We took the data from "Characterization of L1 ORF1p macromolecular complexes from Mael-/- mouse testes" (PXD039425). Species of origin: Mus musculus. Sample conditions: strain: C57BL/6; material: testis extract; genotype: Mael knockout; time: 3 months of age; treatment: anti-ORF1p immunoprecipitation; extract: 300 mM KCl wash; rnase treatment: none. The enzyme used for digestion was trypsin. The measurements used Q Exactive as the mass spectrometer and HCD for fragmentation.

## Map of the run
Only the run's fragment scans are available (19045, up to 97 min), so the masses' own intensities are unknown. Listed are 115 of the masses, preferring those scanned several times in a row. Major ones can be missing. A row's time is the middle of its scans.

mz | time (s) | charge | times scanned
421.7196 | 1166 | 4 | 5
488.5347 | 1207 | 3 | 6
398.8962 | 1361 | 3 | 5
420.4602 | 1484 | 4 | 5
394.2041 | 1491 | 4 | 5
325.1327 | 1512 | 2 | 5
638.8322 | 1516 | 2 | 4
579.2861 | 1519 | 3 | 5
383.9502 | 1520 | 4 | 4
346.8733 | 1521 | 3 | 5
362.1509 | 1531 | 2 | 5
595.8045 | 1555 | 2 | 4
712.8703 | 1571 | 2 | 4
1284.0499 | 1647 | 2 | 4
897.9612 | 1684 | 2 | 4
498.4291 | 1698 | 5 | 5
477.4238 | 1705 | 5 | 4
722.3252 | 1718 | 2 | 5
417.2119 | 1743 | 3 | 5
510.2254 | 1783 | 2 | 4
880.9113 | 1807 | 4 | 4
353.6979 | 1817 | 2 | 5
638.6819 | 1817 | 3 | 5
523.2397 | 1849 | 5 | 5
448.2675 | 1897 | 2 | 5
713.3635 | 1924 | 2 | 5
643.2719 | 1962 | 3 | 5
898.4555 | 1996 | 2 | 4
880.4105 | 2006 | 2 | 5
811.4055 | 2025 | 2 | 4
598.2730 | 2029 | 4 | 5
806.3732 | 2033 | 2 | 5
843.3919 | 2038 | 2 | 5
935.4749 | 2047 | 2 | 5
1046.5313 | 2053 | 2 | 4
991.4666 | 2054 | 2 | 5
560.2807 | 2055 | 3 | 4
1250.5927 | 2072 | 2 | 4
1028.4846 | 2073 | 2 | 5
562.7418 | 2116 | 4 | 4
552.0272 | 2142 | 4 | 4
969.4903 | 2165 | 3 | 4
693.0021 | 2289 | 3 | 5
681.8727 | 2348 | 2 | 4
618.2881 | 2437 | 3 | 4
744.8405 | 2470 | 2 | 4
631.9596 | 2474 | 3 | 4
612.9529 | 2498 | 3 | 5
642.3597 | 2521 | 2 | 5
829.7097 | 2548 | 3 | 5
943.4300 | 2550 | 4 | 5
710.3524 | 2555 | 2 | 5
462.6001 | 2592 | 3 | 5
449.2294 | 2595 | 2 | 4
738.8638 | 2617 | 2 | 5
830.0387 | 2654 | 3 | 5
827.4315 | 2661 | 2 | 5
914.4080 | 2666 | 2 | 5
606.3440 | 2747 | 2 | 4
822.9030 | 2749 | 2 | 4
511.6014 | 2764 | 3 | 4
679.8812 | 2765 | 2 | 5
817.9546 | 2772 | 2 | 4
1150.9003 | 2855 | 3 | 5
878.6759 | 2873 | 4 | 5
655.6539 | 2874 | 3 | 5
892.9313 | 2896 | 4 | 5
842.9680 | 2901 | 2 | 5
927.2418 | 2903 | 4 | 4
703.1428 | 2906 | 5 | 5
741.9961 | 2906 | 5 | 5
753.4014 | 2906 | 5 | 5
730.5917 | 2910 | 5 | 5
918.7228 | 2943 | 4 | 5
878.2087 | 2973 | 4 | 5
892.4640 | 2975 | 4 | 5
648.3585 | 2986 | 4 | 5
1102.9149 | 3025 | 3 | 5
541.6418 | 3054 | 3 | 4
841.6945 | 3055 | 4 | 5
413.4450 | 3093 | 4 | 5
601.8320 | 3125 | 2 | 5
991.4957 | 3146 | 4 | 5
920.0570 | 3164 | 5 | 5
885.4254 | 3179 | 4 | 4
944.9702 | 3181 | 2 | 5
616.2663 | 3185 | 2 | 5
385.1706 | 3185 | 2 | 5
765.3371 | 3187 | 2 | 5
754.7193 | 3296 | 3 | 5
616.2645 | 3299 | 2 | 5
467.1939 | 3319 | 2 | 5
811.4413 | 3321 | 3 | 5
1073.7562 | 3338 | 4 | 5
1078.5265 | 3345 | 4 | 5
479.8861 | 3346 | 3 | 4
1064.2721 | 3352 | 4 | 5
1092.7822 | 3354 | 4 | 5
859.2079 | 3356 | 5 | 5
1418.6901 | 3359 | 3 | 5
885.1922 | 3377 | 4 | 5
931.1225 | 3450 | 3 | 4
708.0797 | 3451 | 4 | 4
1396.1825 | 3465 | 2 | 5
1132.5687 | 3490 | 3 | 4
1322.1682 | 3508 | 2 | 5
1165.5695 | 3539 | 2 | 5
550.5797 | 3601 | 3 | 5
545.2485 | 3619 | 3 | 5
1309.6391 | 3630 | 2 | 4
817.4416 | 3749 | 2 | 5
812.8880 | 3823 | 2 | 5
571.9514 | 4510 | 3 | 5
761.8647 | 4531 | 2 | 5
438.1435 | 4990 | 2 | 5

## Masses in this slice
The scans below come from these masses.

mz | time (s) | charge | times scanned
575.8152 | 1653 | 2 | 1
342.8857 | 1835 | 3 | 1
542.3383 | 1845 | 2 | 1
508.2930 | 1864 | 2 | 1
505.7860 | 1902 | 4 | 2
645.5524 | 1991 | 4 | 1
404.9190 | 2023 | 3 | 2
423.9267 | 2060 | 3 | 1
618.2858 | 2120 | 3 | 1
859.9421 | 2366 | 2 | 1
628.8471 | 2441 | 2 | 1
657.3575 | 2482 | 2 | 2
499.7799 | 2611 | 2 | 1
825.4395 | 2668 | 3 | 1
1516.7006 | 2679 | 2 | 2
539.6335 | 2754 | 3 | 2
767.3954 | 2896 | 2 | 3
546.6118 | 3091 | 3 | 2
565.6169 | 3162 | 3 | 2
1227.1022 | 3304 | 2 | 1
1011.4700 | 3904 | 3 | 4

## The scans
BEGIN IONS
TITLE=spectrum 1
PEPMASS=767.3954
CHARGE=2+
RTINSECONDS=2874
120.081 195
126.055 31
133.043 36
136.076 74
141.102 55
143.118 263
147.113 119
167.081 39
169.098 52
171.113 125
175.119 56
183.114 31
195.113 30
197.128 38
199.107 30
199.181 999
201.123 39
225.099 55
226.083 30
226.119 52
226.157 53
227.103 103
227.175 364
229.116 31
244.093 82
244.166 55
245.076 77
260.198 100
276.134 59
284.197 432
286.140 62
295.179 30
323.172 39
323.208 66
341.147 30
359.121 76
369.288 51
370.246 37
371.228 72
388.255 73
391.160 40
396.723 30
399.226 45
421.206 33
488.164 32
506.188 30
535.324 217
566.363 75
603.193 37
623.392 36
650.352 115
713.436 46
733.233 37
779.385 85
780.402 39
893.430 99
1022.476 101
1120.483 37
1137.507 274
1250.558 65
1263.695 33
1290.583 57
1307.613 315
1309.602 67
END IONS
Possible peptides:
1) IIGIDENEDFQLK (99%)
Matched peaks: a2+ = 199.181, b3+ = 284.197, b2+ = 227.175, y11+ = 1307.613, y9+ = 1137.507, internal-IG-CO = 143.118, y4+ = 535.324, F immonium = 120.081, internal-IG = 171.113, y1+ = 147.113, y5+ = 650.352, y8+ = 1022.476, y2+ = 260.198, y7+ = 893.430, internal-EN = 244.093, internal-DE = 245.076, internal-DEN = 359.121, y3+ = 388.255, y3-NH3+ = 371.228, internal-GID = 286.140, internal-FQ = 276.134, y11-NH3+ = 1290.583, internal-IGID = 399.226, internal-DFQ = 391.160, internal-ID-CO = 201.123, y3-H2O+ = 370.246, y9-NH3+ = 1120.483, internal-DENE = 488.164, internal-ID = 229.116, internal-EN-H2O = 226.083, internal-NEDF = 506.188

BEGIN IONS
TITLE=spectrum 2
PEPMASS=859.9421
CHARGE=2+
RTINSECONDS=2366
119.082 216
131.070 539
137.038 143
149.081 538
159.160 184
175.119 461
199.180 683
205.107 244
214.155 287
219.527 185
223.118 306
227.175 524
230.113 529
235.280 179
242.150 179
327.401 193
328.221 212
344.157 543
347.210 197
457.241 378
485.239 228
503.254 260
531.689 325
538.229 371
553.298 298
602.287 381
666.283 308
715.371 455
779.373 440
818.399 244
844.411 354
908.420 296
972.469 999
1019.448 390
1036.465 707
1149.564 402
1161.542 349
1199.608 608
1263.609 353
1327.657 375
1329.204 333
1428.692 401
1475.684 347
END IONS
Possible peptides:
1) ILTQNIQEIQDTM[Oxidation]R (99%)
Matched peaks: y8-CH4SO+ = 972.469, y8+ = 1036.465, a2+ = 199.180, y10-CH4SO+ = 1199.608, internal-TQN = 344.157, b2+ = 227.175, y1+ = 175.119, y6-CH4SO+ = 715.371, y6+ = 779.373, y9+ = 1149.564, y8-NH3+ = 1019.448, y5-CH4SO+ = 602.287, internal-LTQN = 457.241, y11-CH4SO+ = 1327.657, y4+ = 538.229, y7-CH4SO+ = 844.411, y10+ = 1263.609, y12-NH3+ = 1475.684, y5+ = 666.283, b5-NH3+ = 553.298, y7+ = 908.420, internal-NIQE = 485.239, b3+ = 328.221

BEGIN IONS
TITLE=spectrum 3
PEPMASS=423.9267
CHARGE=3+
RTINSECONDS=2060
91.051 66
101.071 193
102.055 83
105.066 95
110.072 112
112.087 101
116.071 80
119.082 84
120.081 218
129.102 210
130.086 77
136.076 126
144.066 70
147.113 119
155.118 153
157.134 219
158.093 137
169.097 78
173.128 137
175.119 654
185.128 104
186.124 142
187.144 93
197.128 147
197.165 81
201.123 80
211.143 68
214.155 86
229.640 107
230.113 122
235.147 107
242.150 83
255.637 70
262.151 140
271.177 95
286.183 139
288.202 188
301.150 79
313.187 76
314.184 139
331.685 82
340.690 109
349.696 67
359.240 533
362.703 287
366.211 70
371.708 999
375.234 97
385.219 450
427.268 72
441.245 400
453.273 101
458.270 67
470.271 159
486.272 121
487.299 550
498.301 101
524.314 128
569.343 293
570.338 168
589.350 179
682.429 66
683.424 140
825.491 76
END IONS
Possible peptides:
1) [Carbamidomethyl]-KQLAALTQAIR (60%)
2) K[Carbamidomethyl]QLAALTQAIR (30%)
Same sequence; the site is what is uncertain.
Matched peaks under the best match: y1+ = 175.119, y4+ = 487.299, y3+ = 359.240, b5+ = 569.343, Q immonium = 101.071, y2+ = 288.202, y5-H2O+ = 570.338, y4-NH3+ = 470.271, b1+ = 186.124, y6-H2O+ = 683.424, a2+ = 286.183, b2+ = 314.184, y1-NH3+ = 158.093, R-NH3 immonium = 112.087, b4+ = 498.301, y2-NH3+ = 271.177, internal-TQA = 301.150, y8-H2O+ = 825.491, internal-QLA = 313.187, b3+ = 427.268, b6+ = 682.429

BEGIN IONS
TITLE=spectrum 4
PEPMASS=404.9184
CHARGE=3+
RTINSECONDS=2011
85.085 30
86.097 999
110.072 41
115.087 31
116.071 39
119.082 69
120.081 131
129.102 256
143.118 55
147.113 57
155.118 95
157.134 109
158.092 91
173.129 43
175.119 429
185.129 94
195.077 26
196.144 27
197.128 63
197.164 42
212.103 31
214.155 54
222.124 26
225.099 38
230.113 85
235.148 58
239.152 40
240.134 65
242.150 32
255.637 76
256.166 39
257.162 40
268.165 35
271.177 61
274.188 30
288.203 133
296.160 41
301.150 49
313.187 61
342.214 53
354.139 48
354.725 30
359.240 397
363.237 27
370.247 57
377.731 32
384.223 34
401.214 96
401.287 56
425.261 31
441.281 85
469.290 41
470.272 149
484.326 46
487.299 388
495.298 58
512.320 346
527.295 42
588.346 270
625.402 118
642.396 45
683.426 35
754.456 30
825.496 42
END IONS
Possible peptides:
1) KQLAALTQAIR (99%)
Matched peaks: L/I immonium = 86.097, y1+ = 175.119, y3+ = 359.240, y4+ = 487.299, b5+ = 512.320, y5+ = 588.346, y4-NH3+ = 470.272, y2+ = 288.203, b2-H2O++ = 120.081, b6+ = 625.402, internal-LA-CO = 157.134, internal-LA = 185.129, y1-NH3+ = 158.092, b4+ = 441.281, internal-TQ = 230.113, b2-NH3+ = 240.134, internal-QLA = 313.187, y2-NH3+ = 271.177, b3+ = 370.247, internal-QL-CO = 214.155, y3-NH3+ = 342.214, internal-TQA = 301.150, a5+ = 484.326, y8-H2O+ = 825.496, y4-H2O+ = 469.290, b2+ = 257.162, b2-H2O+ = 239.152, internal-LAA = 256.166, y6-H2O+ = 683.426, internal-QLAA = 384.223, y7-H2O++ = 377.731, internal-QL = 242.150, internal-TQ-H2O = 212.103, b7-H2O++ = 354.725, y7-H2O+ = 754.456

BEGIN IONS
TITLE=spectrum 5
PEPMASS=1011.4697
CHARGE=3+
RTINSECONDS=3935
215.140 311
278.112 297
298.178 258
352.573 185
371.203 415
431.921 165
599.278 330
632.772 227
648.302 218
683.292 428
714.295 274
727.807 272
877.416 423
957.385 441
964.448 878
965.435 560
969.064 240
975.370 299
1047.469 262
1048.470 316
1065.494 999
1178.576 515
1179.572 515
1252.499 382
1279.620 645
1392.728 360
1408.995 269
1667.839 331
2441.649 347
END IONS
Possible peptides:
1) TPQNSADC[Carbamidomethyl]TYNLSSTLTLTSTQYNSHK (98%)
Matched peaks: y9+ = 1065.494, y8+ = 964.448, y11+ = 1279.620, y10+ = 1178.576, y10+ M+1 = 1179.572, b9-H2O+ = 957.385, y7+ = 877.416, y3+ = 371.203, b11+ = 1252.499, y12+ = 1392.728, y15+ = 1667.839, b6+ = 599.278, y9-NH3+ = 1048.470, internal-TL = 215.140, b9+ = 975.370, internal-YN = 278.112, b7+ = 714.295, y9-H2O+ = 1047.469, y5+ = 648.302

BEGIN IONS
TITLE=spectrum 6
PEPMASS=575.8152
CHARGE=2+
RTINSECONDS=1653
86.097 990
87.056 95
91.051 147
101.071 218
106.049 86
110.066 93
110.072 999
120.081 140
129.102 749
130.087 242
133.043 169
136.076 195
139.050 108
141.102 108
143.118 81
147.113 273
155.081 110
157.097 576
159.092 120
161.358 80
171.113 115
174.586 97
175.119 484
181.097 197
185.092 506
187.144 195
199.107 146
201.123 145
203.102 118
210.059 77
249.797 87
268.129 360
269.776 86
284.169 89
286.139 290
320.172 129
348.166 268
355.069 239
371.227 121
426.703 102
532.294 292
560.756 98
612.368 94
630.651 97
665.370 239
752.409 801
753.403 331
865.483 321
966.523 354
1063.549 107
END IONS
Possible peptides:
1) SPTLSSQFKR (99%)
Matched peaks: L/I immonium = 86.097, y6+ = 752.409, a2+ = 157.097, b2+ = 185.092, y1+ = 175.119, b3-H2O+ = 268.129, y8+ = 966.523, y7+ = 865.483, y9++ = 532.294, b3+ = 286.139, y5+ = 665.370, Q immonium = 101.071, internal-PT-H2O = 181.097, internal-PT = 199.107, internal-LS = 201.123, F immonium = 120.081, internal-PT-CO = 171.113

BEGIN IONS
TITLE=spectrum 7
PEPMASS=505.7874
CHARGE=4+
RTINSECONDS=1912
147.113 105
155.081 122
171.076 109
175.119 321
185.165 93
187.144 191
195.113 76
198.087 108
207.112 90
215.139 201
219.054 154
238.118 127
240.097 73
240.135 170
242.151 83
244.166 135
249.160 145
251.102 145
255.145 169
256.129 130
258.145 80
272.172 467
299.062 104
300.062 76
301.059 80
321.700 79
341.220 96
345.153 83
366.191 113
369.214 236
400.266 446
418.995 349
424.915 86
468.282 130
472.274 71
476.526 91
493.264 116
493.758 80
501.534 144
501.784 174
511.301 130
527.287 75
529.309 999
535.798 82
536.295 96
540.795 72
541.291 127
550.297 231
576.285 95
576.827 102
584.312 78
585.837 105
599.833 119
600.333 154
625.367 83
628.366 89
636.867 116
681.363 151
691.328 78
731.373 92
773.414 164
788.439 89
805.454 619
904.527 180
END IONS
Possible peptides:
1) QSFKKEPGTLVYIEKPR (99%)
Matched peaks: y4+ = 529.309, y6+ = 805.454, y2+ = 272.172, y3+ = 400.266, y1+ = 175.119, internal-PGTL = 369.214, b10-NH3++ = 550.297, internal-TL = 215.139, internal-TL-CO = 187.144, y7+ = 904.527, prec-NH3++++ M+1 = 501.784, internal-KE-H2O = 240.135, y2-NH3+ = 255.145, b11-NH3++ M+1 = 600.333, b12-NH3++ = 681.363, prec-NH3++++ = 501.534, internal-PGT = 256.129, internal-IEKP = 468.282, y4-H2O+ = 511.301, internal-PGT-H2O = 238.118, internal-PG = 155.081, b11-NH3++ = 599.833, y11++ = 636.867, b9-H2O++ = 493.264, b6-NH3++ = 366.191, b2-H2O+ = 198.087, b6-NH3+ = 731.373, y11+++ = 424.915, y5-NH3+ = 625.367, b3-H2O+ = 345.153, internal-KE = 258.145, y5++ = 321.700

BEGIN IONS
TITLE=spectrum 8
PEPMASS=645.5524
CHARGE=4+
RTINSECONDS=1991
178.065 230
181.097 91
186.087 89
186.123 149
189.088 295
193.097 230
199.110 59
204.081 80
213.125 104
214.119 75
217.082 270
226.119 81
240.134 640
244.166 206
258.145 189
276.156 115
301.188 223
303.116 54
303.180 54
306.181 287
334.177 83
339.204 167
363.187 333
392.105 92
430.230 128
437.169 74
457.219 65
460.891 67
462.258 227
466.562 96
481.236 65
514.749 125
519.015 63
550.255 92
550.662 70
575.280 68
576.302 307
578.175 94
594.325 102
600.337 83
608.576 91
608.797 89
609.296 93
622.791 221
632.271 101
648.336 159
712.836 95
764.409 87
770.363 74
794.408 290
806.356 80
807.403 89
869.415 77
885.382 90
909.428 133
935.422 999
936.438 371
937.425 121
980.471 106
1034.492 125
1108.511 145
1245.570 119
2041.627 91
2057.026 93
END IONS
Possible peptides:
1) SEYGLKPHTAC[Carbamidomethyl]PTNNDFANVSEK (90%)
Matched peaks: y3+ = 363.187, y5+ = 576.302, a2+ = 189.088, y7+ = 794.408, b2+ = 217.082, y4+ = 462.258, b11++ = 622.791, y2-H2O+ = 258.145, y8+ = 909.428, y2+ = 276.156, b13-H2O++ = 712.836, b5+ = 550.255, internal-YGL = 334.177, b4+ = 437.169

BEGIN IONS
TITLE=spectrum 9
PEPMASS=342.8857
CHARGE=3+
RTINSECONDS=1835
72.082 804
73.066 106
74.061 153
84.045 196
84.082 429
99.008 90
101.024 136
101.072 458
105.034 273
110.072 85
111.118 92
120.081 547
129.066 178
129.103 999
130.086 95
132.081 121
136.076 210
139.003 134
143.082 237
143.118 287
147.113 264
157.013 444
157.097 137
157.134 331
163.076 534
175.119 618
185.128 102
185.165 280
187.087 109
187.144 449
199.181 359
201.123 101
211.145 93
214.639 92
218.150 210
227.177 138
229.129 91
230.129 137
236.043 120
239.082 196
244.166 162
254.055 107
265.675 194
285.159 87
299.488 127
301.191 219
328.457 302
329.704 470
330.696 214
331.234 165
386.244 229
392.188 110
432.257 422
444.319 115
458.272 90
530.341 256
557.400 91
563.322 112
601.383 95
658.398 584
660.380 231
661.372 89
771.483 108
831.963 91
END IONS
Possible peptides:
1) AALLGAGGLKR (99%)
Matched peaks: y1+ = 175.119, y7+ = 658.398, y7++ = 329.704, K-NH3 immonium = 84.082, y5+ = 530.341, b2+ = 143.082, y8++ = 386.244, y6++ = 301.191, y5++ = 265.675, y8+ = 771.483, y6+ = 601.383

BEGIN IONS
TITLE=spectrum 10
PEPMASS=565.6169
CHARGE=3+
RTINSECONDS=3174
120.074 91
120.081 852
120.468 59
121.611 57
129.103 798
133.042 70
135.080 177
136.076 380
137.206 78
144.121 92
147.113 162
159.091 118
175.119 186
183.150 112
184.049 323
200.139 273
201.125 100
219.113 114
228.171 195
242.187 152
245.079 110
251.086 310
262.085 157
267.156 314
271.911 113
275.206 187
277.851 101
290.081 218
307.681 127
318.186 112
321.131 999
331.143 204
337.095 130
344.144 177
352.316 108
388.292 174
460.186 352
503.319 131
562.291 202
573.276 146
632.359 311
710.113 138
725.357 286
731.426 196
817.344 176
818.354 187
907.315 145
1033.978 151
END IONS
Possible peptides:
1) [Carbamidomethyl]-LC[Carbamidomethyl]ELEDFVEDLKK (90%)
Matched peaks: F immonium = 120.081, y1-H2O+ = 129.103, b3+ = 460.186, y5+ = 632.359, b2+ = 331.143, y6+ = 731.426, y2+ = 275.206, internal-VED = 344.144, b6+ = 817.344, y3+ = 388.292, y1+ = 147.113, b4+ = 573.276, y4+ = 503.319, y5-H2O++ = 307.681, C(cam) immonium = 133.042

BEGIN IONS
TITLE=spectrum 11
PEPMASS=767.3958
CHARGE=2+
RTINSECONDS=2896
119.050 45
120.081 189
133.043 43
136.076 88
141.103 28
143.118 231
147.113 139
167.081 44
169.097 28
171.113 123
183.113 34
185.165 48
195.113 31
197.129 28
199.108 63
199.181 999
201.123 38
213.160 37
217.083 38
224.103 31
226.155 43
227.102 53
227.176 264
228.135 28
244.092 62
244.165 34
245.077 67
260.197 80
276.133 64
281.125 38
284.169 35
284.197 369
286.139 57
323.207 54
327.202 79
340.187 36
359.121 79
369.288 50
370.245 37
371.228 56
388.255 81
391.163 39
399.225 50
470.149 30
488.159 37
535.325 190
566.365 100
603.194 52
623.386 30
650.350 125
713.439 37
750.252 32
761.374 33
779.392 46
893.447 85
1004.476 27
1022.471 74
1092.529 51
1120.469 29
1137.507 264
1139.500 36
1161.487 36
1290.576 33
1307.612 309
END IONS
Same precursor as scan 1 and at about the same time. The peaks in common include that scan's y1+, y2+, y3+, y4+, y5+, y8+, y9+ and y11+.
Possible peptides:
1) IIGIDENEDFQLK (99%)
Matched peaks: a2+ = 199.181, b3+ = 284.197, y11+ = 1307.612, y9+ = 1137.507, b2+ = 227.176, internal-IG-CO = 143.118, y4+ = 535.325, F immonium = 120.081, y1+ = 147.113, y5+ = 650.350, internal-IG = 171.113, y3+ = 388.255, y2+ = 260.197, internal-DEN = 359.121, y8+ = 1022.471, internal-DE = 245.077, internal-FQ = 276.133, internal-EN = 244.092, internal-GID = 286.139, y3-NH3+ = 371.228, internal-IGID = 399.225, y6+ = 779.392, internal-DFQ = 391.163, internal-DE-CO = 217.083, y3-H2O+ = 370.245, internal-DENE = 488.159, y11-NH3+ = 1290.576, y8-H2O+ = 1004.476

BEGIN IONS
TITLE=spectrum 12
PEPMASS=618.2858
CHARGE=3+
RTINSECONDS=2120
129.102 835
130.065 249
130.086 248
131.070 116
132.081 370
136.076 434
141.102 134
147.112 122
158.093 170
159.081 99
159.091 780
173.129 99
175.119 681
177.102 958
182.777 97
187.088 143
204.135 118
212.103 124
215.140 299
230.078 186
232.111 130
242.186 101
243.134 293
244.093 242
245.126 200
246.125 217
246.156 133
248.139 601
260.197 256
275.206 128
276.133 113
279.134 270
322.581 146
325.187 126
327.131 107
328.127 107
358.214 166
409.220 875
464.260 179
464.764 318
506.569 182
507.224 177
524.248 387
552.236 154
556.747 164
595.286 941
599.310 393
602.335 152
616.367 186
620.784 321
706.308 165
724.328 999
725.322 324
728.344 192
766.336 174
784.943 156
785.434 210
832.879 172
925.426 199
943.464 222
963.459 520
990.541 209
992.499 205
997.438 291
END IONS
Possible peptides:
1) KQENVEQSWEADYAR (99%)
Matched peaks: y6+ = 724.328, y5+ = 595.286, y3+ = 409.220, W immonium = 159.091, y1+ = 175.119, Y immonium = 136.076, b5+ = 599.310, y4+ = 524.248, y12-H2O++ = 725.322, b10-H2O++ = 620.784, y8+ = 997.438, internal-EN = 244.093, b8-H2O+ = 925.426, y4-NH3+ = 507.224, y1-NH3+ = 158.093, a3+ = 358.214, y6-H2O+ = 706.308, b9-NH3++ = 556.747, y2+ = 246.156

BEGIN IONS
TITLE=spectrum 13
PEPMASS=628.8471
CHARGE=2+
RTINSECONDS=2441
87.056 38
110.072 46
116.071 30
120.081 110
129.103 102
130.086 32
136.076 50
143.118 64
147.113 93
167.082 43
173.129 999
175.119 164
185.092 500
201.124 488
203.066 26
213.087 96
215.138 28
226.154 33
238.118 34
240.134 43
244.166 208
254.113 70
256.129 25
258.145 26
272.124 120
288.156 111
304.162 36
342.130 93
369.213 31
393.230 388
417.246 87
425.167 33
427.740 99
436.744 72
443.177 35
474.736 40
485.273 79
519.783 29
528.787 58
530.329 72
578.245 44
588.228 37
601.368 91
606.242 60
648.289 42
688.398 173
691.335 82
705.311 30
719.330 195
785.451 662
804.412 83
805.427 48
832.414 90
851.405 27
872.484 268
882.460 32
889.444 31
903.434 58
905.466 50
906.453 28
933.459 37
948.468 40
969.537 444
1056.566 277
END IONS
Possible peptides:
1) SISPSPSAILER (99%)
Matched peaks: a2+ = 173.129, y7+ = 785.451, internal-SP = 185.092, b2+ = 201.124, y9+ = 969.537, y7++ = 393.230, y10+ = 1056.566, y8+ = 872.484, y6+ = 688.398, y1+ = 175.119, internal-SPS = 272.124, b3+ = 288.156, y8-H2O++ = 427.740, y5+ = 601.368, y3+ = 417.246, y9++ = 485.273, y8++ = 436.744, y4+ = 530.329, internal-SPS-H2O = 254.113, y10++ = 528.787, internal-SP-H2O = 167.082, y2+ = 304.162, internal-PSA-H2O = 238.118, internal-PSAI = 369.213, y10-H2O++ = 519.783, internal-PSA = 256.129

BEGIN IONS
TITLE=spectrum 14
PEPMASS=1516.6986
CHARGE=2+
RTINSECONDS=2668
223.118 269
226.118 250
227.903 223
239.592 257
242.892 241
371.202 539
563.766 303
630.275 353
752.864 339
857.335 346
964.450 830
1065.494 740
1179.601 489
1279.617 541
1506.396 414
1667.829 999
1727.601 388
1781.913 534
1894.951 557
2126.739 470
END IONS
Same neutral mass as scan 5, at another charge, but 21 min earlier. Shared peaks include that scan's y3+, y8+, y9+, y11+ and y15+.
Possible peptides:
1) TPQNSADC[Carbamidomethyl]TYNLSSTLTLTSTQYNSHK (60%)
Matched peaks: y15+ = 1667.829, y8+ = 964.450, y9+ = 1065.494, y17+ = 1894.951, y11+ = 1279.617, y3+ = 371.202, internal-PQ = 226.118

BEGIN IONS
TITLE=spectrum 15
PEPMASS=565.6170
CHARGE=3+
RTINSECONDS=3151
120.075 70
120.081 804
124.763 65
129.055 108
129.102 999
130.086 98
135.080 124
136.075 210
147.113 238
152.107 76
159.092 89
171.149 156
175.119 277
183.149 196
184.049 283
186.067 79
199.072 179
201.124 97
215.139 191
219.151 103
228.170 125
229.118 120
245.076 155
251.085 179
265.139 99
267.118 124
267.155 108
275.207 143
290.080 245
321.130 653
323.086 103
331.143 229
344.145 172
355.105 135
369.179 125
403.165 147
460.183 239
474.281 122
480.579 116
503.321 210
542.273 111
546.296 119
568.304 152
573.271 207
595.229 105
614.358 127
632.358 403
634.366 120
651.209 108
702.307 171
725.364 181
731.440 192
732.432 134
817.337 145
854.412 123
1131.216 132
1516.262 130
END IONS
Same precursor as scan 10 and at about the same time. The peaks in common include that scan's b3+, b4+, b6+, y1+, y2+, y4+, y5+ and y6+.
Possible peptides:
1) [Carbamidomethyl]-LC[Carbamidomethyl]ELEDFVEDLKK (90%)
Matched peaks: y1-H2O+ = 129.102, F immonium = 120.081, y5+ = 632.358, b3+ = 460.183, y1+ = 147.113, b2+ = 331.143, y4+ = 503.321, b4+ = 573.271, y6+ = 731.440, internal-VED = 344.145, b5+ = 702.307, internal-C[Carbamidomethyl]EL = 403.165, b6+ = 817.337, y2+ = 275.207, y5-H2O+ = 614.358, y1-NH3+ = 130.086

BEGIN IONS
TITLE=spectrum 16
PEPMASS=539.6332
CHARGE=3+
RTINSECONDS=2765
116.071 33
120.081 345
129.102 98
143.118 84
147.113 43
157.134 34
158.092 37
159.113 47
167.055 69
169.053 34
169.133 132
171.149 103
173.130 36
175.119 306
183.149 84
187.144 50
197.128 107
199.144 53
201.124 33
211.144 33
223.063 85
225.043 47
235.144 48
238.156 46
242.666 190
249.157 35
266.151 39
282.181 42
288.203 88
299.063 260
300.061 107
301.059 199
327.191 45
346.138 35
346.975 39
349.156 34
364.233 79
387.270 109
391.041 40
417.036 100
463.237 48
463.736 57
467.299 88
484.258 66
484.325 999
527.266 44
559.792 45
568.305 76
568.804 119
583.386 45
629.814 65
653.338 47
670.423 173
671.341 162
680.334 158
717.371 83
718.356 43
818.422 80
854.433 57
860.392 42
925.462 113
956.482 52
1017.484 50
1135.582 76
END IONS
Possible peptides:
1) LLHSGYFESVPVLR (99%)
Matched peaks: y4+ = 484.325, F immonium = 120.081, y1+ = 175.119, y4++ = 242.666, y6+ = 670.423, b6+ = 671.341, internal-VP-CO = 169.133, y3+ = 387.270, internal-VP = 197.128, y2+ = 288.203, y4-NH3+ = 467.299, b7+ = 818.422, b3+ = 364.233, b6-H2O+ = 653.338, y5+ = 583.386, y1-NH3+ = 158.092

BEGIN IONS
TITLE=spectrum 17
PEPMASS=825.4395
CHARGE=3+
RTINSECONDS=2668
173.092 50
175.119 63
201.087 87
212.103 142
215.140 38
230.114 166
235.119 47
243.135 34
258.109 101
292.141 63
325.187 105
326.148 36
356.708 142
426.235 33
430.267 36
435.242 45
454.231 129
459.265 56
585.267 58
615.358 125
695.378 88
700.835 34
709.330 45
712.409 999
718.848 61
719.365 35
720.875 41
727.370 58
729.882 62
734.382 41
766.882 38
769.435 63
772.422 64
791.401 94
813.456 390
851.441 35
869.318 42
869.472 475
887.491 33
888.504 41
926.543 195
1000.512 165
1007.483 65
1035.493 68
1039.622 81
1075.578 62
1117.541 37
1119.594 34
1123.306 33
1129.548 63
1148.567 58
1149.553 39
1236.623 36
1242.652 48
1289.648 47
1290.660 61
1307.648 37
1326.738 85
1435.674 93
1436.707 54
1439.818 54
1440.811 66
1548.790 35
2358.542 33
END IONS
Possible peptides:
1) [Carbamidomethyl]-AETQSQPHVLSAELLTPGVQGVR (30%)
2) AETQSQPH[Carbamidomethyl]VLSAELLTPGVQGVR (5%)
Same sequence; the site is what is uncertain.
Matched peaks under the best match: y7+ = 712.409, y8+ = 813.456, y9+ = 926.543, a2+ = 230.114, y7++ = 356.708, y6+ = 615.358, b2+ = 258.109, b13+ = 1435.674, y7-NH3+ = 695.378, internal-AE = 201.087, y13+ = 1326.738, y10+ = 1039.622, b9+ = 1035.493, y14+ M+1 = 1440.811, a9+ = 1007.483, y1+ = 175.119, b10+ = 1148.567, y4+ = 459.265, y14+ = 1439.818, internal-AE-CO = 173.092, internal-PH = 235.119, b13-H2O++ = 709.330, internal-LT = 215.140, internal-EL = 243.135

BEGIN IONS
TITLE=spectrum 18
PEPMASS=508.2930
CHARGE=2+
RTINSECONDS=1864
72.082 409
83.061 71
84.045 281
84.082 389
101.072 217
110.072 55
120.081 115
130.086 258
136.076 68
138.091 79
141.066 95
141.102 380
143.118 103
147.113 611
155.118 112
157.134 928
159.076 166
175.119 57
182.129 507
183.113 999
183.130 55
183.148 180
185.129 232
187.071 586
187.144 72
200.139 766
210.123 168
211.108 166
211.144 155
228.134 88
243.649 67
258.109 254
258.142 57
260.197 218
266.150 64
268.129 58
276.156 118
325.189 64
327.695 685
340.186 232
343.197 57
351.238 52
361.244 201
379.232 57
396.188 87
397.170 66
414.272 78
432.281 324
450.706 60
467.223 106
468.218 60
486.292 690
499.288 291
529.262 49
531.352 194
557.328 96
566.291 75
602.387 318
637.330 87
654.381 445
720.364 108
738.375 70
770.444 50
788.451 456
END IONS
Possible peptides:
1) QVGEAVATLK (99%)
Matched peaks: a2+ = 200.139, y1+ = 147.113, y8+ = 788.451, V immonium = 72.082, K-NH3 immonium = 84.082, y4+ = 432.281, y6+ = 602.387, prec-H2O++ = 499.288, E-H2O immonium = 84.045, y1-NH3+ = 130.086, internal-GEA = 258.109, y2+ = 260.197, a1+ = 101.072, y3+ = 361.244, y5+ = 531.352, b2-H2O+ = 210.123, b2-NH3+ = 211.108, b5-H2O+ = 467.223, b2+ = 228.134, b7-H2O+ = 637.330, b4-H2O+ = 396.188, y4-H2O+ = 414.272, b6-H2O+ = 566.291, b8-H2O+ = 738.375, b4-NH3+ = 397.170, b3-NH3+ = 268.129, internal-AVAT = 343.197, y8-H2O+ = 770.444

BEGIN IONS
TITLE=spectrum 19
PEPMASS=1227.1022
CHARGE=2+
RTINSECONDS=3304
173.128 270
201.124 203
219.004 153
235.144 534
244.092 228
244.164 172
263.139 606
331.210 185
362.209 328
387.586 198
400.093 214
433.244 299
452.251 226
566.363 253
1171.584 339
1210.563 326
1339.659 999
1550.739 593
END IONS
Possible peptides:
1) YVVALQDNPNPAGEESGFLSFAK (90%)
Matched peaks: b13+ = 1339.659, b2+ = 263.139, y15+ = 1550.739, a2+ = 235.144, y11+ = 1171.584, b3+ = 362.209, b4+ = 433.244, internal-QD = 244.092, y4+ = 452.251, y2-NH3+ = 201.124

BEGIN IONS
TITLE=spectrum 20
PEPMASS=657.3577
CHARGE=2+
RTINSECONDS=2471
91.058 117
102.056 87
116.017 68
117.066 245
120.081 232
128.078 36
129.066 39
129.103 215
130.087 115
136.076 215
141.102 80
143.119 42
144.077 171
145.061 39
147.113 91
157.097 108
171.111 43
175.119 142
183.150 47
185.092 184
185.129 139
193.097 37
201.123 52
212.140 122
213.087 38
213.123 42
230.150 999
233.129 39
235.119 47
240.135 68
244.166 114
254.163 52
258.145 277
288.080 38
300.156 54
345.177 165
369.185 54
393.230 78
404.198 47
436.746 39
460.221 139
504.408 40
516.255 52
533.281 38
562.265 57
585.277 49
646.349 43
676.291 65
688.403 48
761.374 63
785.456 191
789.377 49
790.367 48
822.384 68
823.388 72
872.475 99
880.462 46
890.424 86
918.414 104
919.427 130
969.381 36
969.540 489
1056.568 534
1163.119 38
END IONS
Compared with scan 13, this peptide measures about 57.02 Da heavier. The peaks in common include scan 13's y1+, y6+, y7+, y7++, y8++, y9+ and y10+. Shifted by that mass: scan 13's b2+ to 258.145, b3+ to 345.177.
Possible peptides:
1) [Carbamidomethyl]-SISPSPSAILER (80%)
Matched peaks: a2+ = 230.150, y10+ = 1056.568, y9+ = 969.540, b2+ = 258.145, a1+ = 117.066, y7+ = 785.456, internal-SP = 185.092, b3+ = 345.177, y1+ = 175.119, internal-AI = 185.129, internal-SP-CO = 157.097, E immonium = 102.056, y7++ = 393.230, b2-H2O+ = 240.135, internal-IS = 201.123, y6+ = 688.403, y8++ = 436.746, b1+ = 145.061

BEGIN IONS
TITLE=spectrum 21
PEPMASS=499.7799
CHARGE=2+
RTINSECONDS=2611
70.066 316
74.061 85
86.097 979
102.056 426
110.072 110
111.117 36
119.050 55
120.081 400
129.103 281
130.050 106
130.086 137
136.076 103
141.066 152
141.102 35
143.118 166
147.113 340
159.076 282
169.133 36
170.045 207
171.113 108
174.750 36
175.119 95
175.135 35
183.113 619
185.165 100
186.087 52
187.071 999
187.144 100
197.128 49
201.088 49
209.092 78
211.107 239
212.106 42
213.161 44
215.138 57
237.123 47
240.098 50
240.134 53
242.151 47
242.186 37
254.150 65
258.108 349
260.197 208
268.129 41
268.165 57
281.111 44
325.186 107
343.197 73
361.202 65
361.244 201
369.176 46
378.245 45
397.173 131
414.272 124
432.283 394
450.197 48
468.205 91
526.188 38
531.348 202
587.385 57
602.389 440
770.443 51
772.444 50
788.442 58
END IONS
Relative to scan 18, this peptide measures about 17.03 Da lighter. Recurring here: that scan's y1+, y2+, y3+, y4+, y5+, y6+ and y8+. Moved by the same mass: scan 18's b2+ to 211.107.
Possible peptides:
1) [Gln->pyro-Glu]-QVGEAVATLK (99%)
Matched peaks: internal-GE = 187.071, L/I immonium = 86.097, a2+ = 183.113, y6+ = 602.389, E immonium = 102.056, y4+ = 432.283, internal-GEA = 258.108, y1+ = 147.113, internal-GE-CO = 159.076, y1-H2O+ = 129.103, b2+ = 211.107, y2+ = 260.197, y5+ = 531.348, y3+ = 361.244, internal-AV-CO = 143.118, y1-NH3+ = 130.086, b4+ = 397.173, y4-H2O+ = 414.272, internal-AV = 171.113, internal-TL-CO = 187.144, b5+ = 468.205, T immonium = 74.061, internal-AVAT = 343.197, y8+ = 788.442, internal-TL = 215.138, a3+ = 240.134, y8-H2O+ = 770.443, internal-GEA-H2O = 240.098, internal-TL-H2O = 197.128, internal-EA = 201.088, b5-H2O+ = 450.197, internal-AVA = 242.151, a4+ = 369.176, b3+ = 268.129, y2-H2O+ = 242.186

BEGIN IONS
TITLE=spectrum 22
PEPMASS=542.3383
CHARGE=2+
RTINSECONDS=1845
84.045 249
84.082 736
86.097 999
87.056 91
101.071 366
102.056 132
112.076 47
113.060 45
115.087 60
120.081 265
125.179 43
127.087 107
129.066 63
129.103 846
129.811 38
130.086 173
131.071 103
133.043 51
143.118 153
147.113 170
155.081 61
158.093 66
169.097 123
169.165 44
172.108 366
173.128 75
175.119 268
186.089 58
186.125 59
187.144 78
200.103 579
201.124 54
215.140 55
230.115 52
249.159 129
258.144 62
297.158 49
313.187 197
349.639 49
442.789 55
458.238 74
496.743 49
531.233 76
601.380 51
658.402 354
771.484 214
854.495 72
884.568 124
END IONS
Relative to scan 9, the neutral mass is about 57.03 Da heavier. Shared peaks include scan 9's y1+, y6+, y7+ and y8+. Moved by the same mass: scan 9's b2+ to 200.103.
Possible peptides:
1) [Carbamidomethyl]-AALLGAGGLKR (80%)
Matched peaks: L/I immonium = 86.097, K-NH3 immonium = 84.082, b2+ = 200.103, a2+ = 172.108, a1+ = 101.071, y7+ = 658.402, y1+ = 175.119, y8+ = 771.484, b3+ = 313.187, y9+ = 884.568, y1-NH3+ = 158.093, b1+ = 129.066, internal-GAG = 186.089, y9++ = 442.789, y6+ = 601.380

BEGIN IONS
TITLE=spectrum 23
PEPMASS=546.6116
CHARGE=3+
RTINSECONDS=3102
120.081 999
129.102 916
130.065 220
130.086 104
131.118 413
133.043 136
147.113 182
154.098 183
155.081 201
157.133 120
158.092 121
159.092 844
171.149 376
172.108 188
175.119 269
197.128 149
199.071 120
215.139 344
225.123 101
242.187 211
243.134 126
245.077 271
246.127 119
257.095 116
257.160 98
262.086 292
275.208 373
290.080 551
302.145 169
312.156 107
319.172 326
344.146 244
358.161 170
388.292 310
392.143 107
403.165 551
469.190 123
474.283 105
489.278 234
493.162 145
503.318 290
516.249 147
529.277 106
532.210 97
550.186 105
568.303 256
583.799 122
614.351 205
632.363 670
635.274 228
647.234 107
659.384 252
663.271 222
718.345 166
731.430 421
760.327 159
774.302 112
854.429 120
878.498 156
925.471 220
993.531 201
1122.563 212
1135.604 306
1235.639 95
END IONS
Against scan 10, the neutral mass is about 57.02 Da lighter. Recurring here: that scan's y1+, y2+, y3+, y4+, y5+ and y6+. Moved by the same mass: that scan's b3+ to 403.165, b4+ to 516.249.
Possible peptides:
1) LC[Carbamidomethyl]ELEDFVEDLKK (99%)
Matched peaks: F immonium = 120.081, y1-H2O+ = 129.102, y5+ = 632.363, b3+ = 403.165, y6+ = 731.430, y2+ = 275.208, y3+ = 388.292, y4+ = 503.318, internal-VED = 344.146, y9+ = 1122.563, y5-H2O+ = 614.351, y8+ = 993.531, y1+ = 147.113, internal-LED = 358.161, y7+ = 878.498, b4+ = 516.249, C(cam) immonium = 133.043, a2+ = 246.127, internal-EDF = 392.143, y1-NH3+ = 130.086, internal-C[Carbamidomethyl]ELE = 532.210

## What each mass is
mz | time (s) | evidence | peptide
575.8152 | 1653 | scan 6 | SPTLSSQFKR
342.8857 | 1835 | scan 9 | AALLGAGGLKR
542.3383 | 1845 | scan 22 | [Carbamidomethyl]-AALLGAGGLKR (uncertain)
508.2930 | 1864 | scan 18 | QVGEAVATLK
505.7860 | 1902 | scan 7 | QSFKKEPGTLVYIEKPR
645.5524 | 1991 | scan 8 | SEYGLKPHTAC[Carbamidomethyl]PTNNDFANVSEK
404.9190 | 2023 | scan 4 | KQLAALTQAIR
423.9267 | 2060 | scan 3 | [Carbamidomethyl]-KQLAALTQAIR (site uncertain)
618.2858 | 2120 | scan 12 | KQENVEQSWEADYAR
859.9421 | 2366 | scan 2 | ILTQNIQEIQDTM[Oxidation]R
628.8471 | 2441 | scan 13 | SISPSPSAILER
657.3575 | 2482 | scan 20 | [Carbamidomethyl]-SISPSPSAILER (uncertain)
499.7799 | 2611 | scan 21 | [Gln->pyro-Glu]-QVGEAVATLK
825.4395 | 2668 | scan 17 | [Carbamidomethyl]-AETQSQPHVLSAELLTPGVQGVR (only a guess)
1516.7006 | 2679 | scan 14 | TPQNSADC[Carbamidomethyl]TYNLSSTLTLTSTQYNSHK (uncertain)
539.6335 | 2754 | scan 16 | LLHSGYFESVPVLR
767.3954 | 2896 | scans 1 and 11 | IIGIDENEDFQLK
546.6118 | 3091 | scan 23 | LC[Carbamidomethyl]ELEDFVEDLKK
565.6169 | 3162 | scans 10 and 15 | [Carbamidomethyl]-LC[Carbamidomethyl]ELEDFVEDLKK
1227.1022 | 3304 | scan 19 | YVVALQDNPNPAGEESGFLSFAK
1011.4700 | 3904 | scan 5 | TPQNSADC[Carbamidomethyl]TYNLSSTLTLTSTQYNSHK